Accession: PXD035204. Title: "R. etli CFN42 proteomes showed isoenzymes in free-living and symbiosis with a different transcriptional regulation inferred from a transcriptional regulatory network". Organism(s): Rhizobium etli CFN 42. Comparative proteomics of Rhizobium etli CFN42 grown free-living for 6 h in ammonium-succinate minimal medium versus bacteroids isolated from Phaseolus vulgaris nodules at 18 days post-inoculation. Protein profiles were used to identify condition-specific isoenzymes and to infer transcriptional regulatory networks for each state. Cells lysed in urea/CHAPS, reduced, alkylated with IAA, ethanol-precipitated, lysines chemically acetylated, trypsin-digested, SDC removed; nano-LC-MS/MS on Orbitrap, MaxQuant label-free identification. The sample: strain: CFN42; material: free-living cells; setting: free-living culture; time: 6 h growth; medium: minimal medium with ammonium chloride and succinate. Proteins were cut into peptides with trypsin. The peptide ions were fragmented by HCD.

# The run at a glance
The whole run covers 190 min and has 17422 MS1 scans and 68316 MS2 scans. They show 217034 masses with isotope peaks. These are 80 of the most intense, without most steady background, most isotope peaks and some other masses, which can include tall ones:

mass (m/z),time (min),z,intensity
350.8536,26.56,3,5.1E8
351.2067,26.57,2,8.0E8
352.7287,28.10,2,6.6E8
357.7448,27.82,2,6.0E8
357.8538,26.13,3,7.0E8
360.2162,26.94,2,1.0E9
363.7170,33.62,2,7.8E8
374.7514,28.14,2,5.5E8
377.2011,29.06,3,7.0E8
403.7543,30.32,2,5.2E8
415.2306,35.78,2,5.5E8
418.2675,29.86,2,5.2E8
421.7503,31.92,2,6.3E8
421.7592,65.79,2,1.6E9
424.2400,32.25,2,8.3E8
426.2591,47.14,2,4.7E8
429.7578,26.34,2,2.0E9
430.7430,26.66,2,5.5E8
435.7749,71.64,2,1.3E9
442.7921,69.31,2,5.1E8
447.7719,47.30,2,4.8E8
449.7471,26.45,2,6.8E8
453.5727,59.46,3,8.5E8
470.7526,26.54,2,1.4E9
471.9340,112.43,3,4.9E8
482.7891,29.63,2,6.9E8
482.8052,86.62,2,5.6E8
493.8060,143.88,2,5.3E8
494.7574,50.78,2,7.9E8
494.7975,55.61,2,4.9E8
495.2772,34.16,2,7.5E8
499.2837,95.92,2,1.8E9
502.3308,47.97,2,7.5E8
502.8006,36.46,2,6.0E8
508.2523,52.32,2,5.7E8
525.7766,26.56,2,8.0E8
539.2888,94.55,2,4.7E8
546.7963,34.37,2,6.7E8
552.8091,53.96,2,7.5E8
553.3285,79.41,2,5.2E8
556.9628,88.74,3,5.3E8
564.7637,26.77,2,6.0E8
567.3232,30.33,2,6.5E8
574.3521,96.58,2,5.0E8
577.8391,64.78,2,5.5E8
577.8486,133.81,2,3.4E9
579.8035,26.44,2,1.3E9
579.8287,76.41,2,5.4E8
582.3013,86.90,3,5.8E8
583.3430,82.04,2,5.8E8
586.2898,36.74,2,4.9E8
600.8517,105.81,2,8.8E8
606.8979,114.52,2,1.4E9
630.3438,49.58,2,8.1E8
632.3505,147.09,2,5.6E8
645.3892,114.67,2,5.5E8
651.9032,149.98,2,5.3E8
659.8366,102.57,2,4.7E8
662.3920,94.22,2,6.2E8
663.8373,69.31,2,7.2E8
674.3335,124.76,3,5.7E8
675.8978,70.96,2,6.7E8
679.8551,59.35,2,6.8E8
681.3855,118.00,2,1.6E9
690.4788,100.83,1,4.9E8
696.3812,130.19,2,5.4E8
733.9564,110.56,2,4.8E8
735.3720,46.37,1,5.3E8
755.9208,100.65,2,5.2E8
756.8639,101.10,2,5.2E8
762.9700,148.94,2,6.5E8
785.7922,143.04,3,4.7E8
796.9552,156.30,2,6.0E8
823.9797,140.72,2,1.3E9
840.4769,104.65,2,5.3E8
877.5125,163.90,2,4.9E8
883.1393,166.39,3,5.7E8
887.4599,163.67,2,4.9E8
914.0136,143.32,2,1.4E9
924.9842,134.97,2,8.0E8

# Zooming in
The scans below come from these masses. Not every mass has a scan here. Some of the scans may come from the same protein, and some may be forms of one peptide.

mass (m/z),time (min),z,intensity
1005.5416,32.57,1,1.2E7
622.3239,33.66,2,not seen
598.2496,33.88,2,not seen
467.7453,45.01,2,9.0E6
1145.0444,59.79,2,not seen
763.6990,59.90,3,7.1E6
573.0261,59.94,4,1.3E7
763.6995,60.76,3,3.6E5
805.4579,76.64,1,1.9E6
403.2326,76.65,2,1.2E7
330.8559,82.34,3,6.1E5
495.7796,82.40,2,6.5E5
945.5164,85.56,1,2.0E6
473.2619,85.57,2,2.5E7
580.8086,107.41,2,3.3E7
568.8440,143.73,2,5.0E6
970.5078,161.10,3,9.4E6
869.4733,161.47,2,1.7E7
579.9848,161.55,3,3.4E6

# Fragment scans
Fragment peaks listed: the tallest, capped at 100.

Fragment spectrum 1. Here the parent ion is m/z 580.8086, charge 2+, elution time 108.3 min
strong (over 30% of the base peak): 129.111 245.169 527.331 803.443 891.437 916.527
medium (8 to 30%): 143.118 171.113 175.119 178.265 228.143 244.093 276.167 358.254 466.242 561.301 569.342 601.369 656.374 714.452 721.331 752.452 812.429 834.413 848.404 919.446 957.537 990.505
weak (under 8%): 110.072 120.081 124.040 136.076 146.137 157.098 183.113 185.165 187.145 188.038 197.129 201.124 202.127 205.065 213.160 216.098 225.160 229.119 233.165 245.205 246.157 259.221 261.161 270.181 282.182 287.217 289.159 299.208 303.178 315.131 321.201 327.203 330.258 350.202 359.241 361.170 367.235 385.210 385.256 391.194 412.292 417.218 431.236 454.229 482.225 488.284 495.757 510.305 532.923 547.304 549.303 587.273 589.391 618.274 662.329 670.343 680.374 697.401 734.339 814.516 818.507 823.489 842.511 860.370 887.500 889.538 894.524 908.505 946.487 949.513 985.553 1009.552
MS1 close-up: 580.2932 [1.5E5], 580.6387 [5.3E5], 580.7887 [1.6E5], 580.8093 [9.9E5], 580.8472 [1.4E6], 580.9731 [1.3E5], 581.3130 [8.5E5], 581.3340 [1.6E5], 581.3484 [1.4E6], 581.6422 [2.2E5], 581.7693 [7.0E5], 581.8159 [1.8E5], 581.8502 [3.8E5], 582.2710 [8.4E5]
Plausible peptides:
1) GIVGLC[Carbamidomethyl]GIDTR [very strong, 99%]
Source protein: Carbamoyl phosphate synthase small chain (carA, Q2K612)
Fragment ions:
ion	m/z
a2	143.118
b2	171.113
y1	175.119
b3	270.181
y2	276.167
a4	299.208
b4	327.203
y6 2+	361.170
y3	391.194
y9 2+	495.757
y5	561.301
y6	721.331
y7	834.413
y8	891.437
y9	990.505

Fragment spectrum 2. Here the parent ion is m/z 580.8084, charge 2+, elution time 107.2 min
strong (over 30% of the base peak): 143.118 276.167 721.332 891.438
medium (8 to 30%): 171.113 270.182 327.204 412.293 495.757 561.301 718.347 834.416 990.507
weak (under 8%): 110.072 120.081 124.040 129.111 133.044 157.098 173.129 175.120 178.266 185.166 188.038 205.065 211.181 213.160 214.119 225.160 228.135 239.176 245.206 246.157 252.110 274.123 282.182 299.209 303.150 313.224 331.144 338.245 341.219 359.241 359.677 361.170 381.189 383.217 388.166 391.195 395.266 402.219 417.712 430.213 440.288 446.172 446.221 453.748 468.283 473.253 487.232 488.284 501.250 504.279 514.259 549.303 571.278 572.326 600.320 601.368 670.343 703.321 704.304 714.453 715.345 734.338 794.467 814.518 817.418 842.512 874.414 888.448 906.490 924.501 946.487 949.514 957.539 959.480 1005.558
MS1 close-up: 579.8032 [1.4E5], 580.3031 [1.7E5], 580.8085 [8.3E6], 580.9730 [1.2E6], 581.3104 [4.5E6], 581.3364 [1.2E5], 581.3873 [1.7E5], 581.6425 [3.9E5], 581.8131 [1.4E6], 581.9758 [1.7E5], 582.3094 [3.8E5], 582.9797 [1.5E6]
The same precursor as scan 1. The peaks in common include scan 1's y3, y5, y6, y6 2+, y7, y8, y9 and y9 2+.
Plausible peptides:
1) GIVGLC[Carbamidomethyl]GIDTR [very strong, 99%]
Source protein: Carbamoyl phosphate synthase small chain (carA, Q2K612)
Fragment ions:
ion	m/z
imm(C(cam))	133.044
a2	143.118
internal VG	157.098
b2	171.113
y1	175.120
internal IV-CO	185.166
internal IV	213.160
b3	270.182
internal LC[Carbamidomethyl]	274.123
y2	276.167
a4	299.209
b4	327.204
internal GLC[Carbamidomethyl]	331.144
y6 2+	361.170
internal GLC[Carbamidomethyl]G	388.166
y3	391.195
a5	412.293
y7 2+	417.712
internal VGLC[Carbamidomethyl]	430.213
b5	440.288
internal C[Carbamidomethyl]GID	446.172
y8 2+	446.221
y9 2+	495.757
y4	504.279
y5	561.301
a6	572.326
b6	600.320
y6-H2O	703.321
y6-NH3	704.304
y6	721.332
y7	834.416
y8-NH3	874.414
y8	891.438
y9	990.507

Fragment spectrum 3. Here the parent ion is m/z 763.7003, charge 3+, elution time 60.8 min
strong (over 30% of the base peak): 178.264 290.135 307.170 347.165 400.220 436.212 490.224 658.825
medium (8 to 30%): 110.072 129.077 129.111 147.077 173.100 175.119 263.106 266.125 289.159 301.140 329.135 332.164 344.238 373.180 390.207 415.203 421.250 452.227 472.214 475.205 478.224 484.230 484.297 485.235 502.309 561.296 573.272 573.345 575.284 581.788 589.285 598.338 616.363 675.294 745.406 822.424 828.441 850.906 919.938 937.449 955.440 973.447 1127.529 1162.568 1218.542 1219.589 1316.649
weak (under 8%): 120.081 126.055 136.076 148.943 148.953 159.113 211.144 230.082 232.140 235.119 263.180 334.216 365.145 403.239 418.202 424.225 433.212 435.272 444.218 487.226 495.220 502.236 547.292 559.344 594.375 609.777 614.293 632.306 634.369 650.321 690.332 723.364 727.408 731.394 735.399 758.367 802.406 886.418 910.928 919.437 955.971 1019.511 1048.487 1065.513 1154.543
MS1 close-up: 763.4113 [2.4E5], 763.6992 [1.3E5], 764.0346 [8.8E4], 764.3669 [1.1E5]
Plausible peptides:
1) SVQHHPEASPGPQDSHYLFR [very strong, 99%]
Source protein: Carbamoyl phosphate synthase small chain (carA, Q2K612)
Fragment ions:
ion	m/z
imm(H)	110.072
imm(F)	120.081
imm(Y)	136.076
a2	159.113
y1	175.119
internal YLF	424.225
y3	435.272
b4	452.227
b9-H2O 2+	478.224
b9 2+	487.226
internal PGPQD	495.220
y9-NH3 2+	573.272
y9 2+	581.788
b5	589.285
y4	598.338
y11 2+	658.825
y5	735.399
y6	822.424
y15 2+	850.906
b8	886.418
y16-NH3 2+	910.928
y16 2+	919.437
y7	937.449
b9-H2O	955.440
b9	973.447
y8-NH3	1048.487
y8	1065.513
b11	1127.529
y9	1162.568
y10	1219.589
y11	1316.649

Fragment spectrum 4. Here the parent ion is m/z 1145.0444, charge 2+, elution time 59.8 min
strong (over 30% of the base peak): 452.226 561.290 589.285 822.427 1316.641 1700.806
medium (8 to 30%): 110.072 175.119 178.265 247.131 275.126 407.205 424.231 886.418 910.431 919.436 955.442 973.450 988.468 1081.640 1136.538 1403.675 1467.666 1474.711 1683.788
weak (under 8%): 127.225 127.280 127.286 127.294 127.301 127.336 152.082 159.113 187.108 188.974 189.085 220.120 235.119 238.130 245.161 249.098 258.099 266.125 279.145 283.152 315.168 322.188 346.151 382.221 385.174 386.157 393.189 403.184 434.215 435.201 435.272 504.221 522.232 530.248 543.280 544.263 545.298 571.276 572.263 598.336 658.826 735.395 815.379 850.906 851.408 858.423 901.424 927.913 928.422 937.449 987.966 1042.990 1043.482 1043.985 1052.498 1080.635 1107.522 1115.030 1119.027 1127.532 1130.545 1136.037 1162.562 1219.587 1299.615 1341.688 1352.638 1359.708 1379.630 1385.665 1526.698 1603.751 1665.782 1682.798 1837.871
The same neutral mass as scan 3, in a different charge state. Recurring here: that scan's y6, y7, y9, y10, y11, y11 2+, y15 2+ and y16 2+.
Plausible peptides:
1) SVQHHPEASPGPQDSHYLFR [very strong, 99%]
Source protein: Carbamoyl phosphate synthase small chain (carA, Q2K612)
Fragment ions:
ion	m/z
imm(H)	110.072
a2	159.113
y1	175.119
b2	187.108
internal HP	235.119
internal QH-CO	238.130
internal HH-CO	247.131
internal QH	266.125
internal HH	275.126
b3	315.168
y2	322.188
internal PEAS	385.174
internal QHH	403.184
a4	424.231
b4-H2O	434.215
b4-NH3	435.201
y3	435.272
b4	452.226
a5	561.290
b5-H2O	571.276
b5-NH3	572.263
b5	589.285
y4	598.336
y11 2+	658.826
y5	735.395
b7	815.379
y6	822.427
y15 2+	850.906
y15 2+ isotope	851.408
a8	858.423
b8	886.418
y16-H2O 2+	910.431
y16 2+	919.436
b17 2+	927.913
b17 2+ isotope	928.422
y7	937.449
b9-H2O	955.442
b9	973.450
y17 2+	987.966
y17 2+ isotope	988.468
y18-H2O 2+	1042.990
y18-NH3 2+	1043.482
y18-NH3 2+ isotope	1043.985
b10-H2O	1052.498
b11	1127.532
prec-H2O 2+	1136.037
prec-NH3 2+	1136.538
y9	1162.562
y10	1219.587
y11-NH3	1299.615
y11	1316.641
b13	1352.638
y12-H2O	1385.665
y12	1403.675
b14	1467.666
y13	1474.711
y14	1603.751
y15-H2O	1682.798
y15-NH3	1683.788
y15	1700.806
y16	1837.871

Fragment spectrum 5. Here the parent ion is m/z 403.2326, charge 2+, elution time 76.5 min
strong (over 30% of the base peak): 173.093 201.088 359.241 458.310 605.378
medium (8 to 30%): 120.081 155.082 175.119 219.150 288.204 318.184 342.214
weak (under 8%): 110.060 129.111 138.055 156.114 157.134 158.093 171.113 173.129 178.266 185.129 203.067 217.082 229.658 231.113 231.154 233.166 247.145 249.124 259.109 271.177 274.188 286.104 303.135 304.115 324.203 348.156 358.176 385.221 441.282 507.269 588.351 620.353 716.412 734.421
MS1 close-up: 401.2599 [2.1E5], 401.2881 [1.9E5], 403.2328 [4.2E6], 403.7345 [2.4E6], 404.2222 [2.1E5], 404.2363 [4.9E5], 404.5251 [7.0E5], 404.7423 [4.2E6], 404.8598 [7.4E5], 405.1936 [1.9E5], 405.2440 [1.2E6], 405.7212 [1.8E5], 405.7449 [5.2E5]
Plausible peptides:
1) AEFVALR [very strong, 99%]
Source protein: Thiamine-phosphate pyrophosphorylase protein (thiEch, Q2K4F3)
Fragment ions:
ion	m/z
imm(F)	120.081
internal AL-CO	157.134
y1-NH3	158.093
internal VA	171.113
a2	173.093
y1	175.119
internal AL	185.129
b2	201.088
internal FV-CO	219.150
y4 2+	229.658
internal FV	247.145
y2-NH3	271.177
y2	288.204
internal FVA	318.184
y3-NH3	342.214
b3	348.156
y3	359.241
y4-NH3	441.282
y4	458.310
y5-NH3	588.351
y5	605.378
y6-H2O	716.412
y6	734.421

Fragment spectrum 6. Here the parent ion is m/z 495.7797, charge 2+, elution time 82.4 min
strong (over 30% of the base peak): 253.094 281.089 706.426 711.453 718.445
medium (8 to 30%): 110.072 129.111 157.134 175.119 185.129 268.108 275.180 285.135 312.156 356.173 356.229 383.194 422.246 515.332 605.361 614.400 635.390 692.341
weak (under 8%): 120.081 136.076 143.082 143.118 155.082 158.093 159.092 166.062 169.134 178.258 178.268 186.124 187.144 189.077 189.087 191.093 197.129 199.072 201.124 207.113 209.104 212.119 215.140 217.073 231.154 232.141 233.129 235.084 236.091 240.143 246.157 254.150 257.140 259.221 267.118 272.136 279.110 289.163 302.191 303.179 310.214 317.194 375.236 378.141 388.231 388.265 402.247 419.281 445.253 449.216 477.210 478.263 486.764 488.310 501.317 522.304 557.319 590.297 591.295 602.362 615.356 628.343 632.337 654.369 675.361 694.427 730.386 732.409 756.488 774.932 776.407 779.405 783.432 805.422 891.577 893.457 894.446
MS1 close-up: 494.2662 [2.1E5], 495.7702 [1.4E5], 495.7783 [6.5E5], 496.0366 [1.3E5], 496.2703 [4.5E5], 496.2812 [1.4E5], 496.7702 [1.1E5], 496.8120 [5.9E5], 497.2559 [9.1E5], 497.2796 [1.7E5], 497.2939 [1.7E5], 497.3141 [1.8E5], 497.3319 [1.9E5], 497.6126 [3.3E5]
Plausible peptides:
1) FHAIFTVR [very strong, 99%]
Source protein: Probable oligopeptide ABC transporter, ATP-binding protein (RHE_PE00194, Q2K0I3)
Fragment ions:
ion	m/z
imm(H)	110.072
imm(F)	120.081
y1-NH3	158.093
y1	175.119
a2	257.140
b2	285.135
b3	356.173
y3	375.236
y7 2+	422.246
y4	522.304
y5	635.390
y6	706.426

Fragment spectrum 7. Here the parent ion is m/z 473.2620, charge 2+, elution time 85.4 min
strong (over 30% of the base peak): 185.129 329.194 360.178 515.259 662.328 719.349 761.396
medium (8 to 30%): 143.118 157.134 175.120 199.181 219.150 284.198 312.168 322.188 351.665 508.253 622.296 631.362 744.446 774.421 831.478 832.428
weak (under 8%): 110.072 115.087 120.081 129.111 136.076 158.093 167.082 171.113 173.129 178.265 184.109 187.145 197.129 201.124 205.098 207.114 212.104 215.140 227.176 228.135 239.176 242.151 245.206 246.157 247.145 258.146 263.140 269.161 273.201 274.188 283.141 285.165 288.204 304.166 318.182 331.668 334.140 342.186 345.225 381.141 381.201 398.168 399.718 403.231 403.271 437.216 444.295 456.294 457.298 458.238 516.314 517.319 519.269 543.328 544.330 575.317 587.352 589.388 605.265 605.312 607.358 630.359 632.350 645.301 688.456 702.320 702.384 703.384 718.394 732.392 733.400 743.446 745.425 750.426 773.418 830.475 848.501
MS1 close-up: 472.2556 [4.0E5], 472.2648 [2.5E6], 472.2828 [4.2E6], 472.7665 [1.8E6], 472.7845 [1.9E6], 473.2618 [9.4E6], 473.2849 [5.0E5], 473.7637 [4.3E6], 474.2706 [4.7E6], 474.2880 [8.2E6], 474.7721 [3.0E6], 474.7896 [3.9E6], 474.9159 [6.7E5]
Plausible peptides:
1) LAVFGEPGR [very strong, 99%]
Source protein: Thiamine-phosphate pyrophosphorylase protein (thiEch, Q2K4F3)
Fragment ions:
ion	m/z
imm(F)	120.081
internal AV-CO	143.118
a2	157.134
y1-NH3	158.093
internal AV	171.113
y1	175.120
b2	185.129
internal FG	205.098
internal VF-CO	219.150
internal VF	247.145
b3	284.198
internal VFG	304.166
y3-NH3	312.168
internal AVF	318.182
y3	329.194
y6 2+	331.668
internal FGE	334.140
y7 2+	381.201
y4	458.238
y5	515.259
y6-NH3	645.301
y6	662.328
y7	761.396
y8	832.428

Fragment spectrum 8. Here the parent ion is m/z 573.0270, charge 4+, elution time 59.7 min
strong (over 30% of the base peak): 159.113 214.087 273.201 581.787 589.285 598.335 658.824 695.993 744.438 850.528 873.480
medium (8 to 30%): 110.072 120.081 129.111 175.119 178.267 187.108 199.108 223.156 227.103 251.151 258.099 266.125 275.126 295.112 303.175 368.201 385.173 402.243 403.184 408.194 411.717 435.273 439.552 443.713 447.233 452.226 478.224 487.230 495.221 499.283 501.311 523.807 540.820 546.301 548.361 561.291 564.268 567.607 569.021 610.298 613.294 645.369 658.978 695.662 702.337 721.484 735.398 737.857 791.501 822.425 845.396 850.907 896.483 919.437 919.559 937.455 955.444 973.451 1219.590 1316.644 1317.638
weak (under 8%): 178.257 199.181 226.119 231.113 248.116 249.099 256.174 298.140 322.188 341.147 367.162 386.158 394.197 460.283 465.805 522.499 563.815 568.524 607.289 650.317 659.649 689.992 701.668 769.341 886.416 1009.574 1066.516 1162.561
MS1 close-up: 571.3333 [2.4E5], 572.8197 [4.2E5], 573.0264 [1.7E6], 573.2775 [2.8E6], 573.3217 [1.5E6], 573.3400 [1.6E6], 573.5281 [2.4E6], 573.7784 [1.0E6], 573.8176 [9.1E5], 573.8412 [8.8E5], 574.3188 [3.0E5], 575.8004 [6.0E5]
Same neutral mass as scan 3, at another charge. Shared peaks include that scan's y7, y9, y9 2+, y10, y11, y11 2+, y15 2+ and y16 2+.
Plausible peptides:
1) SVQHHPEASPGPQDSHYLFR [very strong, 99%]
Source protein: Carbamoyl phosphate synthase small chain (carA, Q2K612)
Fragment ions:
ion	m/z
imm(H)	110.072
imm(F)	120.081
a2	159.113
y1	175.119
b2	187.108
internal PE-CO	199.108
internal PQ	226.119
internal PE	227.103
internal QH	266.125
internal HH	275.126
b3-NH3	298.140
y2	322.188
internal PQD	341.147
y5 2+	368.201
internal PEAS	385.173
internal QHH	403.184
b7 2+	408.194
y6 2+	411.717
y3	435.273
y11 3+	439.552
b8 2+	443.713
b4	452.226
b9-H2O 2+	478.224
b9 2+	487.230
internal PGPQD	495.221
a5	561.291
b11 2+	564.268
y15 3+	567.607
prec-H2O 4+	568.524
y9 2+	581.787
b5	589.285
y4	598.335
y10 2+	610.298
y16 3+	613.294
y11-NH3 2+	650.317
y11 2+	658.824
y17 3+	658.978
y18 3+	701.668
y12 2+	702.337
y5	735.398
y13 2+	737.857
b15-NH3 2+	769.341
y6	822.425
y15 2+	850.907
b8	886.416
y16 2+	919.437
y7	937.455
b9-H2O	955.444
b9	973.451
y9	1162.561
y10	1219.590
y11	1316.644
y11 isotope	1317.638

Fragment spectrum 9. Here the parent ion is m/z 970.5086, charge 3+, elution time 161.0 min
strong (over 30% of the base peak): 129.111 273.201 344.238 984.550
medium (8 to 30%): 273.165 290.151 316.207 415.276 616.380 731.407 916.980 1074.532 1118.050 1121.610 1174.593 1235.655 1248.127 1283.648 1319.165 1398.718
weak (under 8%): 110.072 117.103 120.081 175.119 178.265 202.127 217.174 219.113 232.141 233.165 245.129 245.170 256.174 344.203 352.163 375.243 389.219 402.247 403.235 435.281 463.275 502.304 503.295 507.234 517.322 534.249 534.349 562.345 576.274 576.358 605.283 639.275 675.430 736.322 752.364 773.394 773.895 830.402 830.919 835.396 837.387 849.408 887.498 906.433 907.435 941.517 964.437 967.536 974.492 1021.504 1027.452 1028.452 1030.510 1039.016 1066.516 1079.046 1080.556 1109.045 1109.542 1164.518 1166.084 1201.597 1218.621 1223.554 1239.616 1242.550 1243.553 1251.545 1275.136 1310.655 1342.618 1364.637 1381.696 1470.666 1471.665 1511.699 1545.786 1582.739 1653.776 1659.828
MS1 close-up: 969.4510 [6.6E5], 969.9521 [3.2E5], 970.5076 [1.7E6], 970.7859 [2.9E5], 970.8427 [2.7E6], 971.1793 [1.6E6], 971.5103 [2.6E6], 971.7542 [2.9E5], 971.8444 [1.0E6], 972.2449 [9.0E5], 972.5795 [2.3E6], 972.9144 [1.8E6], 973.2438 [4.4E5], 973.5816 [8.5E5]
Plausible peptides: not identified

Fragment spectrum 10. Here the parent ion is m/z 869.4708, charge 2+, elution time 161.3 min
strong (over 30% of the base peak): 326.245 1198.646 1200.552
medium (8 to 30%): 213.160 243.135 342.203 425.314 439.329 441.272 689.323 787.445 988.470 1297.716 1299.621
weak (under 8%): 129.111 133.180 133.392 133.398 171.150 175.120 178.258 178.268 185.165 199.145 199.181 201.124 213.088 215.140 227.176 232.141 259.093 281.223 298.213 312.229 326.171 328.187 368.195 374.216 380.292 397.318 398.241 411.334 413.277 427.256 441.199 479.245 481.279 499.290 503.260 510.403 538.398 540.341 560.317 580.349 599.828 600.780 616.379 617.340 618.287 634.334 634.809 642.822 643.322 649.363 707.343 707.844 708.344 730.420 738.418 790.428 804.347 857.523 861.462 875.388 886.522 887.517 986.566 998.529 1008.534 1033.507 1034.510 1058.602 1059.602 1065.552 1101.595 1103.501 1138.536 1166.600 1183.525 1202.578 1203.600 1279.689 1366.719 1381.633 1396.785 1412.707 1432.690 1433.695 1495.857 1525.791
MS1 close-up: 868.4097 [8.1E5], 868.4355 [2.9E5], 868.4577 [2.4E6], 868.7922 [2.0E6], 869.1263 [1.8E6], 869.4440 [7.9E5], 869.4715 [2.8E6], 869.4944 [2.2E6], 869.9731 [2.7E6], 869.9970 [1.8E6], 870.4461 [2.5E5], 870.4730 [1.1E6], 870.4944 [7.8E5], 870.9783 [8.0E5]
Plausible peptides:
1) LVLIVPDIADADEQAR [very strong, 99%]
Source protein: Thiamine-phosphate pyrophosphorylase protein (thiEch, Q2K4F3)
Fragment ions:
ion	m/z
y1	175.120
a2	185.165
internal LI-CO	199.181
internal PD	213.088
b2	213.160
internal LI	227.176
internal PDI	326.171
b3	326.245
y3	374.216
a4	411.334
internal VLIV	425.314
b4	439.329
y4	503.260
a5	510.403
b5	538.398
y11 2+	600.780
y5	618.287
y6	689.323
y7	804.347
y8	875.388
y9	988.470
y10	1103.501
y11-NH3	1183.525
y11	1200.552
y12	1299.621
y13	1412.707
y14	1525.791

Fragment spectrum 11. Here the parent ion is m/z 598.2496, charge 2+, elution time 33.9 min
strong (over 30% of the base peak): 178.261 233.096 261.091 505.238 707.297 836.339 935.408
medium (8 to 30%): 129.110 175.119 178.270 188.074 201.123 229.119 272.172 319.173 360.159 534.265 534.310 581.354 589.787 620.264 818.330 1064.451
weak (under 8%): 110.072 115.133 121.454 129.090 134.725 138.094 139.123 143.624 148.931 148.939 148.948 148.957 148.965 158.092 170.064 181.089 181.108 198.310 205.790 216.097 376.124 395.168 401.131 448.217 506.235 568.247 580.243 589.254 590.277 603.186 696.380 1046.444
Plausible peptides:
1) MEVESDGEGSR [very strong, 99%]
Source protein: C4-dicarboxylate transport sensor protein (dctB, Q2K5Z7)
Fragment ions:
ion	m/z
y1-NH3	158.092
y1	175.119
internal EV-CO	201.123
internal EV	229.119
a2	233.096
b2	261.091
y3	319.173
b3	360.159
y4	448.217
y5	505.238
y6	620.264
y7	707.297
y8-H2O	818.330
y8	836.339
y9	935.408
y10-H2O	1046.444
y10	1064.451

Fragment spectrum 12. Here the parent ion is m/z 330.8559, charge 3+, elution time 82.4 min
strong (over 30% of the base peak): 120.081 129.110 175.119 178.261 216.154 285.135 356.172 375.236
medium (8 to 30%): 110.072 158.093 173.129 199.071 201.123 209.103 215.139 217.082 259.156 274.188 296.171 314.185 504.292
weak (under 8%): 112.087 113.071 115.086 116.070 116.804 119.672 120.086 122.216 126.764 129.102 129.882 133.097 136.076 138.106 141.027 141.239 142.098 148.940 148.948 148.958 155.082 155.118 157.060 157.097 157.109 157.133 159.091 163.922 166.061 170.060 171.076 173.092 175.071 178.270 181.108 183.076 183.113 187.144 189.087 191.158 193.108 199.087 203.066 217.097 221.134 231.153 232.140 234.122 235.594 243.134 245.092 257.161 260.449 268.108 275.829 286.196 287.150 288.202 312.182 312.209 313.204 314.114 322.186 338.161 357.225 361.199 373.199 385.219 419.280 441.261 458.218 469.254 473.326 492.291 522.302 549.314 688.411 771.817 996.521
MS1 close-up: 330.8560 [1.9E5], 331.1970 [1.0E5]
The same neutral mass as scan 6, in a different charge state and at about the same time. The peaks in common include that scan's b2, b3, y1, y3 and y4.
Plausible peptides:
1) FHAIFTVR [very strong, 99%]
Source protein: Probable oligopeptide ABC transporter, ATP-binding protein (RHE_PE00194, Q2K0I3)
Fragment ions:
ion	m/z
imm(H)	110.072
imm(R-NH3)	112.087
imm(F)	120.081
y1-H2O	157.109
y1-NH3	158.093
internal TV-CO	173.129
y1	175.119
internal HA-CO	181.108
internal TV-H2O	183.113
internal TV	201.123
internal HA	209.103
y2-NH3	257.161
y2	274.188
b2	285.135
internal HAI	322.186
b3-H2O	338.161
b3	356.172
y3-H2O	357.225
y3	375.236
a4	441.261
b4	469.254
y4-H2O	504.292
y4	522.302
y6-H2O	688.411

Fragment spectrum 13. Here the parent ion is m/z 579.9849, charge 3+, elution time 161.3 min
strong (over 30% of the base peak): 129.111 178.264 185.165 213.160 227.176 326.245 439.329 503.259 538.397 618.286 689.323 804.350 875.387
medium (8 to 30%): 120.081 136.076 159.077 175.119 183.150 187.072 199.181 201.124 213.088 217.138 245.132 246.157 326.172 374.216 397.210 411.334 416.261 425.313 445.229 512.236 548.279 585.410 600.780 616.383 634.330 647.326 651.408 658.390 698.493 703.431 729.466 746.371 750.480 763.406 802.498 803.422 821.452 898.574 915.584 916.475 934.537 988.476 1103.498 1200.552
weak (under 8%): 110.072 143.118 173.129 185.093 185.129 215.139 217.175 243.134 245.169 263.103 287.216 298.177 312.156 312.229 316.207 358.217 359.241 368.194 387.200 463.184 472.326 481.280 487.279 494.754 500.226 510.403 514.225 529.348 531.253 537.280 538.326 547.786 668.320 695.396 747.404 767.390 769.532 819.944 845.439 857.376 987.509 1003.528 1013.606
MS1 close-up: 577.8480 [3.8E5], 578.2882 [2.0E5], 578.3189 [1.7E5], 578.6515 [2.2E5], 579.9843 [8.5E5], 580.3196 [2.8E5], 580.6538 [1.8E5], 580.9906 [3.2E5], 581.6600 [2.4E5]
The same neutral mass as scan 10, in a different charge state and at about the same time. Recurring here: scan 10's y5, y6, y7, y8, y9, y10, y11 and y11 2+.
Plausible peptides:
1) LVLIVPDIADADEQAR [very strong, 99%]
Source protein: Thiamine-phosphate pyrophosphorylase protein (thiEch, Q2K4F3)
Fragment ions:
ion	m/z
internal AD-CO	159.077
y1	175.119
internal PD-CO	185.093
internal IA	185.129
a2	185.165
internal AD	187.072
internal LI-CO	199.181
internal PD	213.088
b2	213.160
internal LI	227.176
y2	246.157
internal VPD	312.156
internal PDI	326.172
b3	326.245
y3	374.216
internal PDIA	397.210
a4	411.334
internal VLIV	425.313
b4	439.329
y4	503.259
a5	510.403
internal PDIAD	512.236
b5	538.397
y11 2+	600.780
y5	618.286
y6	689.323
b7	750.480
y7	804.350
y8-H2O	857.376
y8	875.387
y9	988.476
y10	1103.498
y11	1200.552
Looks chimeric with: IEVVVPDEQLSLAIGR/3 at m/z 580.00, with b2 243.134, y4 416.261, y5 529.348, y6 616.383, y7 729.466

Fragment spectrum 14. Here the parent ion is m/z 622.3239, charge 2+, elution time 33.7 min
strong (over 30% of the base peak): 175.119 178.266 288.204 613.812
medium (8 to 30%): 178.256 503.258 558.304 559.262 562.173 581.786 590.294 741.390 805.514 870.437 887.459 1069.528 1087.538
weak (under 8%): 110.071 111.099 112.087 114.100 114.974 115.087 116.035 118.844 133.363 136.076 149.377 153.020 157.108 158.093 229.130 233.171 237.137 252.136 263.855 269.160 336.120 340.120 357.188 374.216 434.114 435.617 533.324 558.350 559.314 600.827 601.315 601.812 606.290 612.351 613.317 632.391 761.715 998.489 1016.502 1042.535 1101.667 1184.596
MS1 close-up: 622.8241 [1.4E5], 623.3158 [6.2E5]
Plausible peptides:
1) RAEAALEEQAR [very strong, 99%]
Source protein: C4-dicarboxylate transport sensor protein (dctB, Q2K5Z7)
Fragment ions:
ion	m/z
imm(R-NH3)	112.087
y1-H2O	157.108
y1-NH3	158.093
y1	175.119
y2-NH3	229.130
b3	357.188
y3	374.216
y4	503.258
b6	612.351
prec-H2O 2+	613.317
prec-NH3 2+	613.812
b7	741.390
b8	870.437
y8	887.459
b9	998.489
y9	1016.502
b10	1069.528
y10	1087.538

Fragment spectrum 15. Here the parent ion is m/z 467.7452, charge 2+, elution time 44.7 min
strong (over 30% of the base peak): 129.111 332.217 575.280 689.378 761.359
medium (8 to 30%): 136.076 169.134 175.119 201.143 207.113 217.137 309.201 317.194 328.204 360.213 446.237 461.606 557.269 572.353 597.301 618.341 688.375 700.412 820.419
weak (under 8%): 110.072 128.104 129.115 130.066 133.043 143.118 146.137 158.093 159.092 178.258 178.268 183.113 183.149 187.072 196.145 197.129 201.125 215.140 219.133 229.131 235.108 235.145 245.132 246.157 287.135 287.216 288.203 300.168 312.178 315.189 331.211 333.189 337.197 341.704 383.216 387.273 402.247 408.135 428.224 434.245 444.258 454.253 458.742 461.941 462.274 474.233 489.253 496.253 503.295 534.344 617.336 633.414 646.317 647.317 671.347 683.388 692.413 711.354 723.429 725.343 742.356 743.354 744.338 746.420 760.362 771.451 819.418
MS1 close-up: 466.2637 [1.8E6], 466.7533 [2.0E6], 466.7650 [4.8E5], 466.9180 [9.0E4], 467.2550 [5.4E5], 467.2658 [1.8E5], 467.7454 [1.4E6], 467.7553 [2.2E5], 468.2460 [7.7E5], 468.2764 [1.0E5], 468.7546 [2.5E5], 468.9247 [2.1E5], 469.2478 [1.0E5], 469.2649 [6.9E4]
Plausible peptides:
1) AGGFREAAR [weak, 45%]
Source protein: HTH-type transcriptional regulator TtuA (RHE_PC00205, Q2K1Q1), if the peptide is right
Fragment ions:
ion	m/z
imm(R)	129.115
a3	158.093
y1	175.119
y2-NH3	229.131
b5 2+	245.132
y2	246.157
y3-NH3	300.168
y3	317.194
y4-H2O	428.224
y4	446.237
prec-H2O 2+	458.742
b5	489.253
b8-NH3	743.354
Looks chimeric with: LMANTAGVR/2 at m/z 466.75, with y3 331.211, y4 402.247, y5 503.295, y6 617.336, y7 688.375, y8 819.418

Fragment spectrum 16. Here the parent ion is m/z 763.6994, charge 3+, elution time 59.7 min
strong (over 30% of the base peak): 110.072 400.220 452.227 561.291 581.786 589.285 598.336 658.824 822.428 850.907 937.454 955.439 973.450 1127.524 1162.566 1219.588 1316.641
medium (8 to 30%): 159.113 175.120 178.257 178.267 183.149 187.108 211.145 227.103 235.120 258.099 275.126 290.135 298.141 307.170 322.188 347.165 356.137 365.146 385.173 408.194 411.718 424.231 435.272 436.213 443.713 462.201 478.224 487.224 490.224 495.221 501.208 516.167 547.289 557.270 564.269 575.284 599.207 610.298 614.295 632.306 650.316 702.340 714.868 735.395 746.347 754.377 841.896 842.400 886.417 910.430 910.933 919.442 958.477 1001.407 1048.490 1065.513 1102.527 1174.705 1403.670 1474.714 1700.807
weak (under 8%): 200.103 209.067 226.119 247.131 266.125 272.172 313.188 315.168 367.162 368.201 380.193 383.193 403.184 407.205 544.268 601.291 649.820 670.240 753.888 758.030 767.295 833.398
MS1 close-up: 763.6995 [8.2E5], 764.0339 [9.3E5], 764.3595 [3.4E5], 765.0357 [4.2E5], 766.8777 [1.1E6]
Same neutral mass as scan 4, at another charge and at about the same time. Shared peaks include scan 4's y10, y11, y11 2+, y12, y13, y15, y15 2+ and y16 2+.
Plausible peptides:
1) SVQHHPEASPGPQDSHYLFR [very strong, 99%]
Source protein: Carbamoyl phosphate synthase small chain (carA, Q2K612)
Fragment ions:
ion	m/z
imm(H)	110.072
a2	159.113
y1	175.120
b2	187.108
internal PQ	226.119
internal PE	227.103
internal HP	235.120
internal HH-CO	247.131
internal QH	266.125
internal HH	275.126
b3-NH3	298.141
b3	315.168
y2	322.188
y5 2+	368.201
internal PGPQ	380.193
internal PEAS	385.173
internal QHH	403.184
b7 2+	408.194
y6 2+	411.718
a4	424.231
y3	435.272
b8 2+	443.713
b4	452.227
b9-H2O 2+	478.224
b9 2+	487.224
internal PGPQD	495.221
a5	561.291
b11 2+	564.269
y9 2+	581.786
b5	589.285
y4	598.336
y10-H2O 2+	601.291
y10 2+	610.298
y11-H2O 2+	649.820
y11-NH3 2+	650.316
y11 2+	658.824
y12 2+	702.340
y5	735.395
prec-NH3 3+	758.030
y6	822.428
y15-H2O 2+	841.896
y15-NH3 2+	842.400
y15 2+	850.907
b8	886.417
y16-H2O 2+	910.430
y16-H2O 2+ isotope	910.933
y16 2+	919.442
y7	937.454
b9-H2O	955.439
b9	973.450
y8-NH3	1048.490
y8	1065.513
b11	1127.524
y9	1162.566
y10	1219.588
y11	1316.641
y12	1403.670
y13	1474.714
y15	1700.807

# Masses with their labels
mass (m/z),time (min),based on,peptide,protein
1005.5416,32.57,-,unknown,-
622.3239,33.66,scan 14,RAEAALEEQAR,dctB
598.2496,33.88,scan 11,MEVESDGEGSR,dctB
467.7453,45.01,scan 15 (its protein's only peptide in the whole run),AGGFREAAR (only a guess),"HTH-type transcriptional regulator TtuA (Q2K1Q1), if the peptide is right (rests on one peptide)"
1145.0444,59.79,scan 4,SVQHHPEASPGPQDSHYLFR,carA
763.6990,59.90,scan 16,SVQHHPEASPGPQDSHYLFR,carA
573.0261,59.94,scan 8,SVQHHPEASPGPQDSHYLFR,carA
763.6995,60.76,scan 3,SVQHHPEASPGPQDSHYLFR,carA
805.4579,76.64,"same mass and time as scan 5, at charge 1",AEFVALR,thiEch
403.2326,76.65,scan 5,AEFVALR,thiEch
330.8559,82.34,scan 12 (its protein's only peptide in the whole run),FHAIFTVR,"Probable oligopeptide ABC transporter, ATP-binding protein (Q2K0I3) (rests on one peptide)"
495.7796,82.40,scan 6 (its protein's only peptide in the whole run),FHAIFTVR,"Probable oligopeptide ABC transporter, ATP-binding protein (Q2K0I3) (rests on one peptide)"
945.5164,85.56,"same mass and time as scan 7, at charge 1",LAVFGEPGR,thiEch
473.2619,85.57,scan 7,LAVFGEPGR,thiEch
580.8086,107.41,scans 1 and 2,GIVGLC[Carbamidomethyl]GIDTR,carA
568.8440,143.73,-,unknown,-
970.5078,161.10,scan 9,unknown,-
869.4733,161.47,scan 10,LVLIVPDIADADEQAR,thiEch
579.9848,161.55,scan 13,LVLIVPDIADADEQAR,thiEch

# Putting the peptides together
- Scans 1, 2, 3, 4, 8 and 16: 2 peptides of Carbamoyl phosphate synthase small chain (carA, Q2K612). These scans cover residues 119-129 and 364-383 of its 401 residues.
- Scans 5, 7, 10 and 13: 3 peptides of Thiamine-phosphate pyrophosphorylase protein (thiEch, Q2K4F3). These scans cover residues 40-55 and 211-226 of its 247 residues.
- Scans 11 and 14: 2 peptides of C4-dicarboxylate transport sensor protein (dctB, Q2K5Z7). These scans cover residues 48-58 and 601-611 of its 619 residues.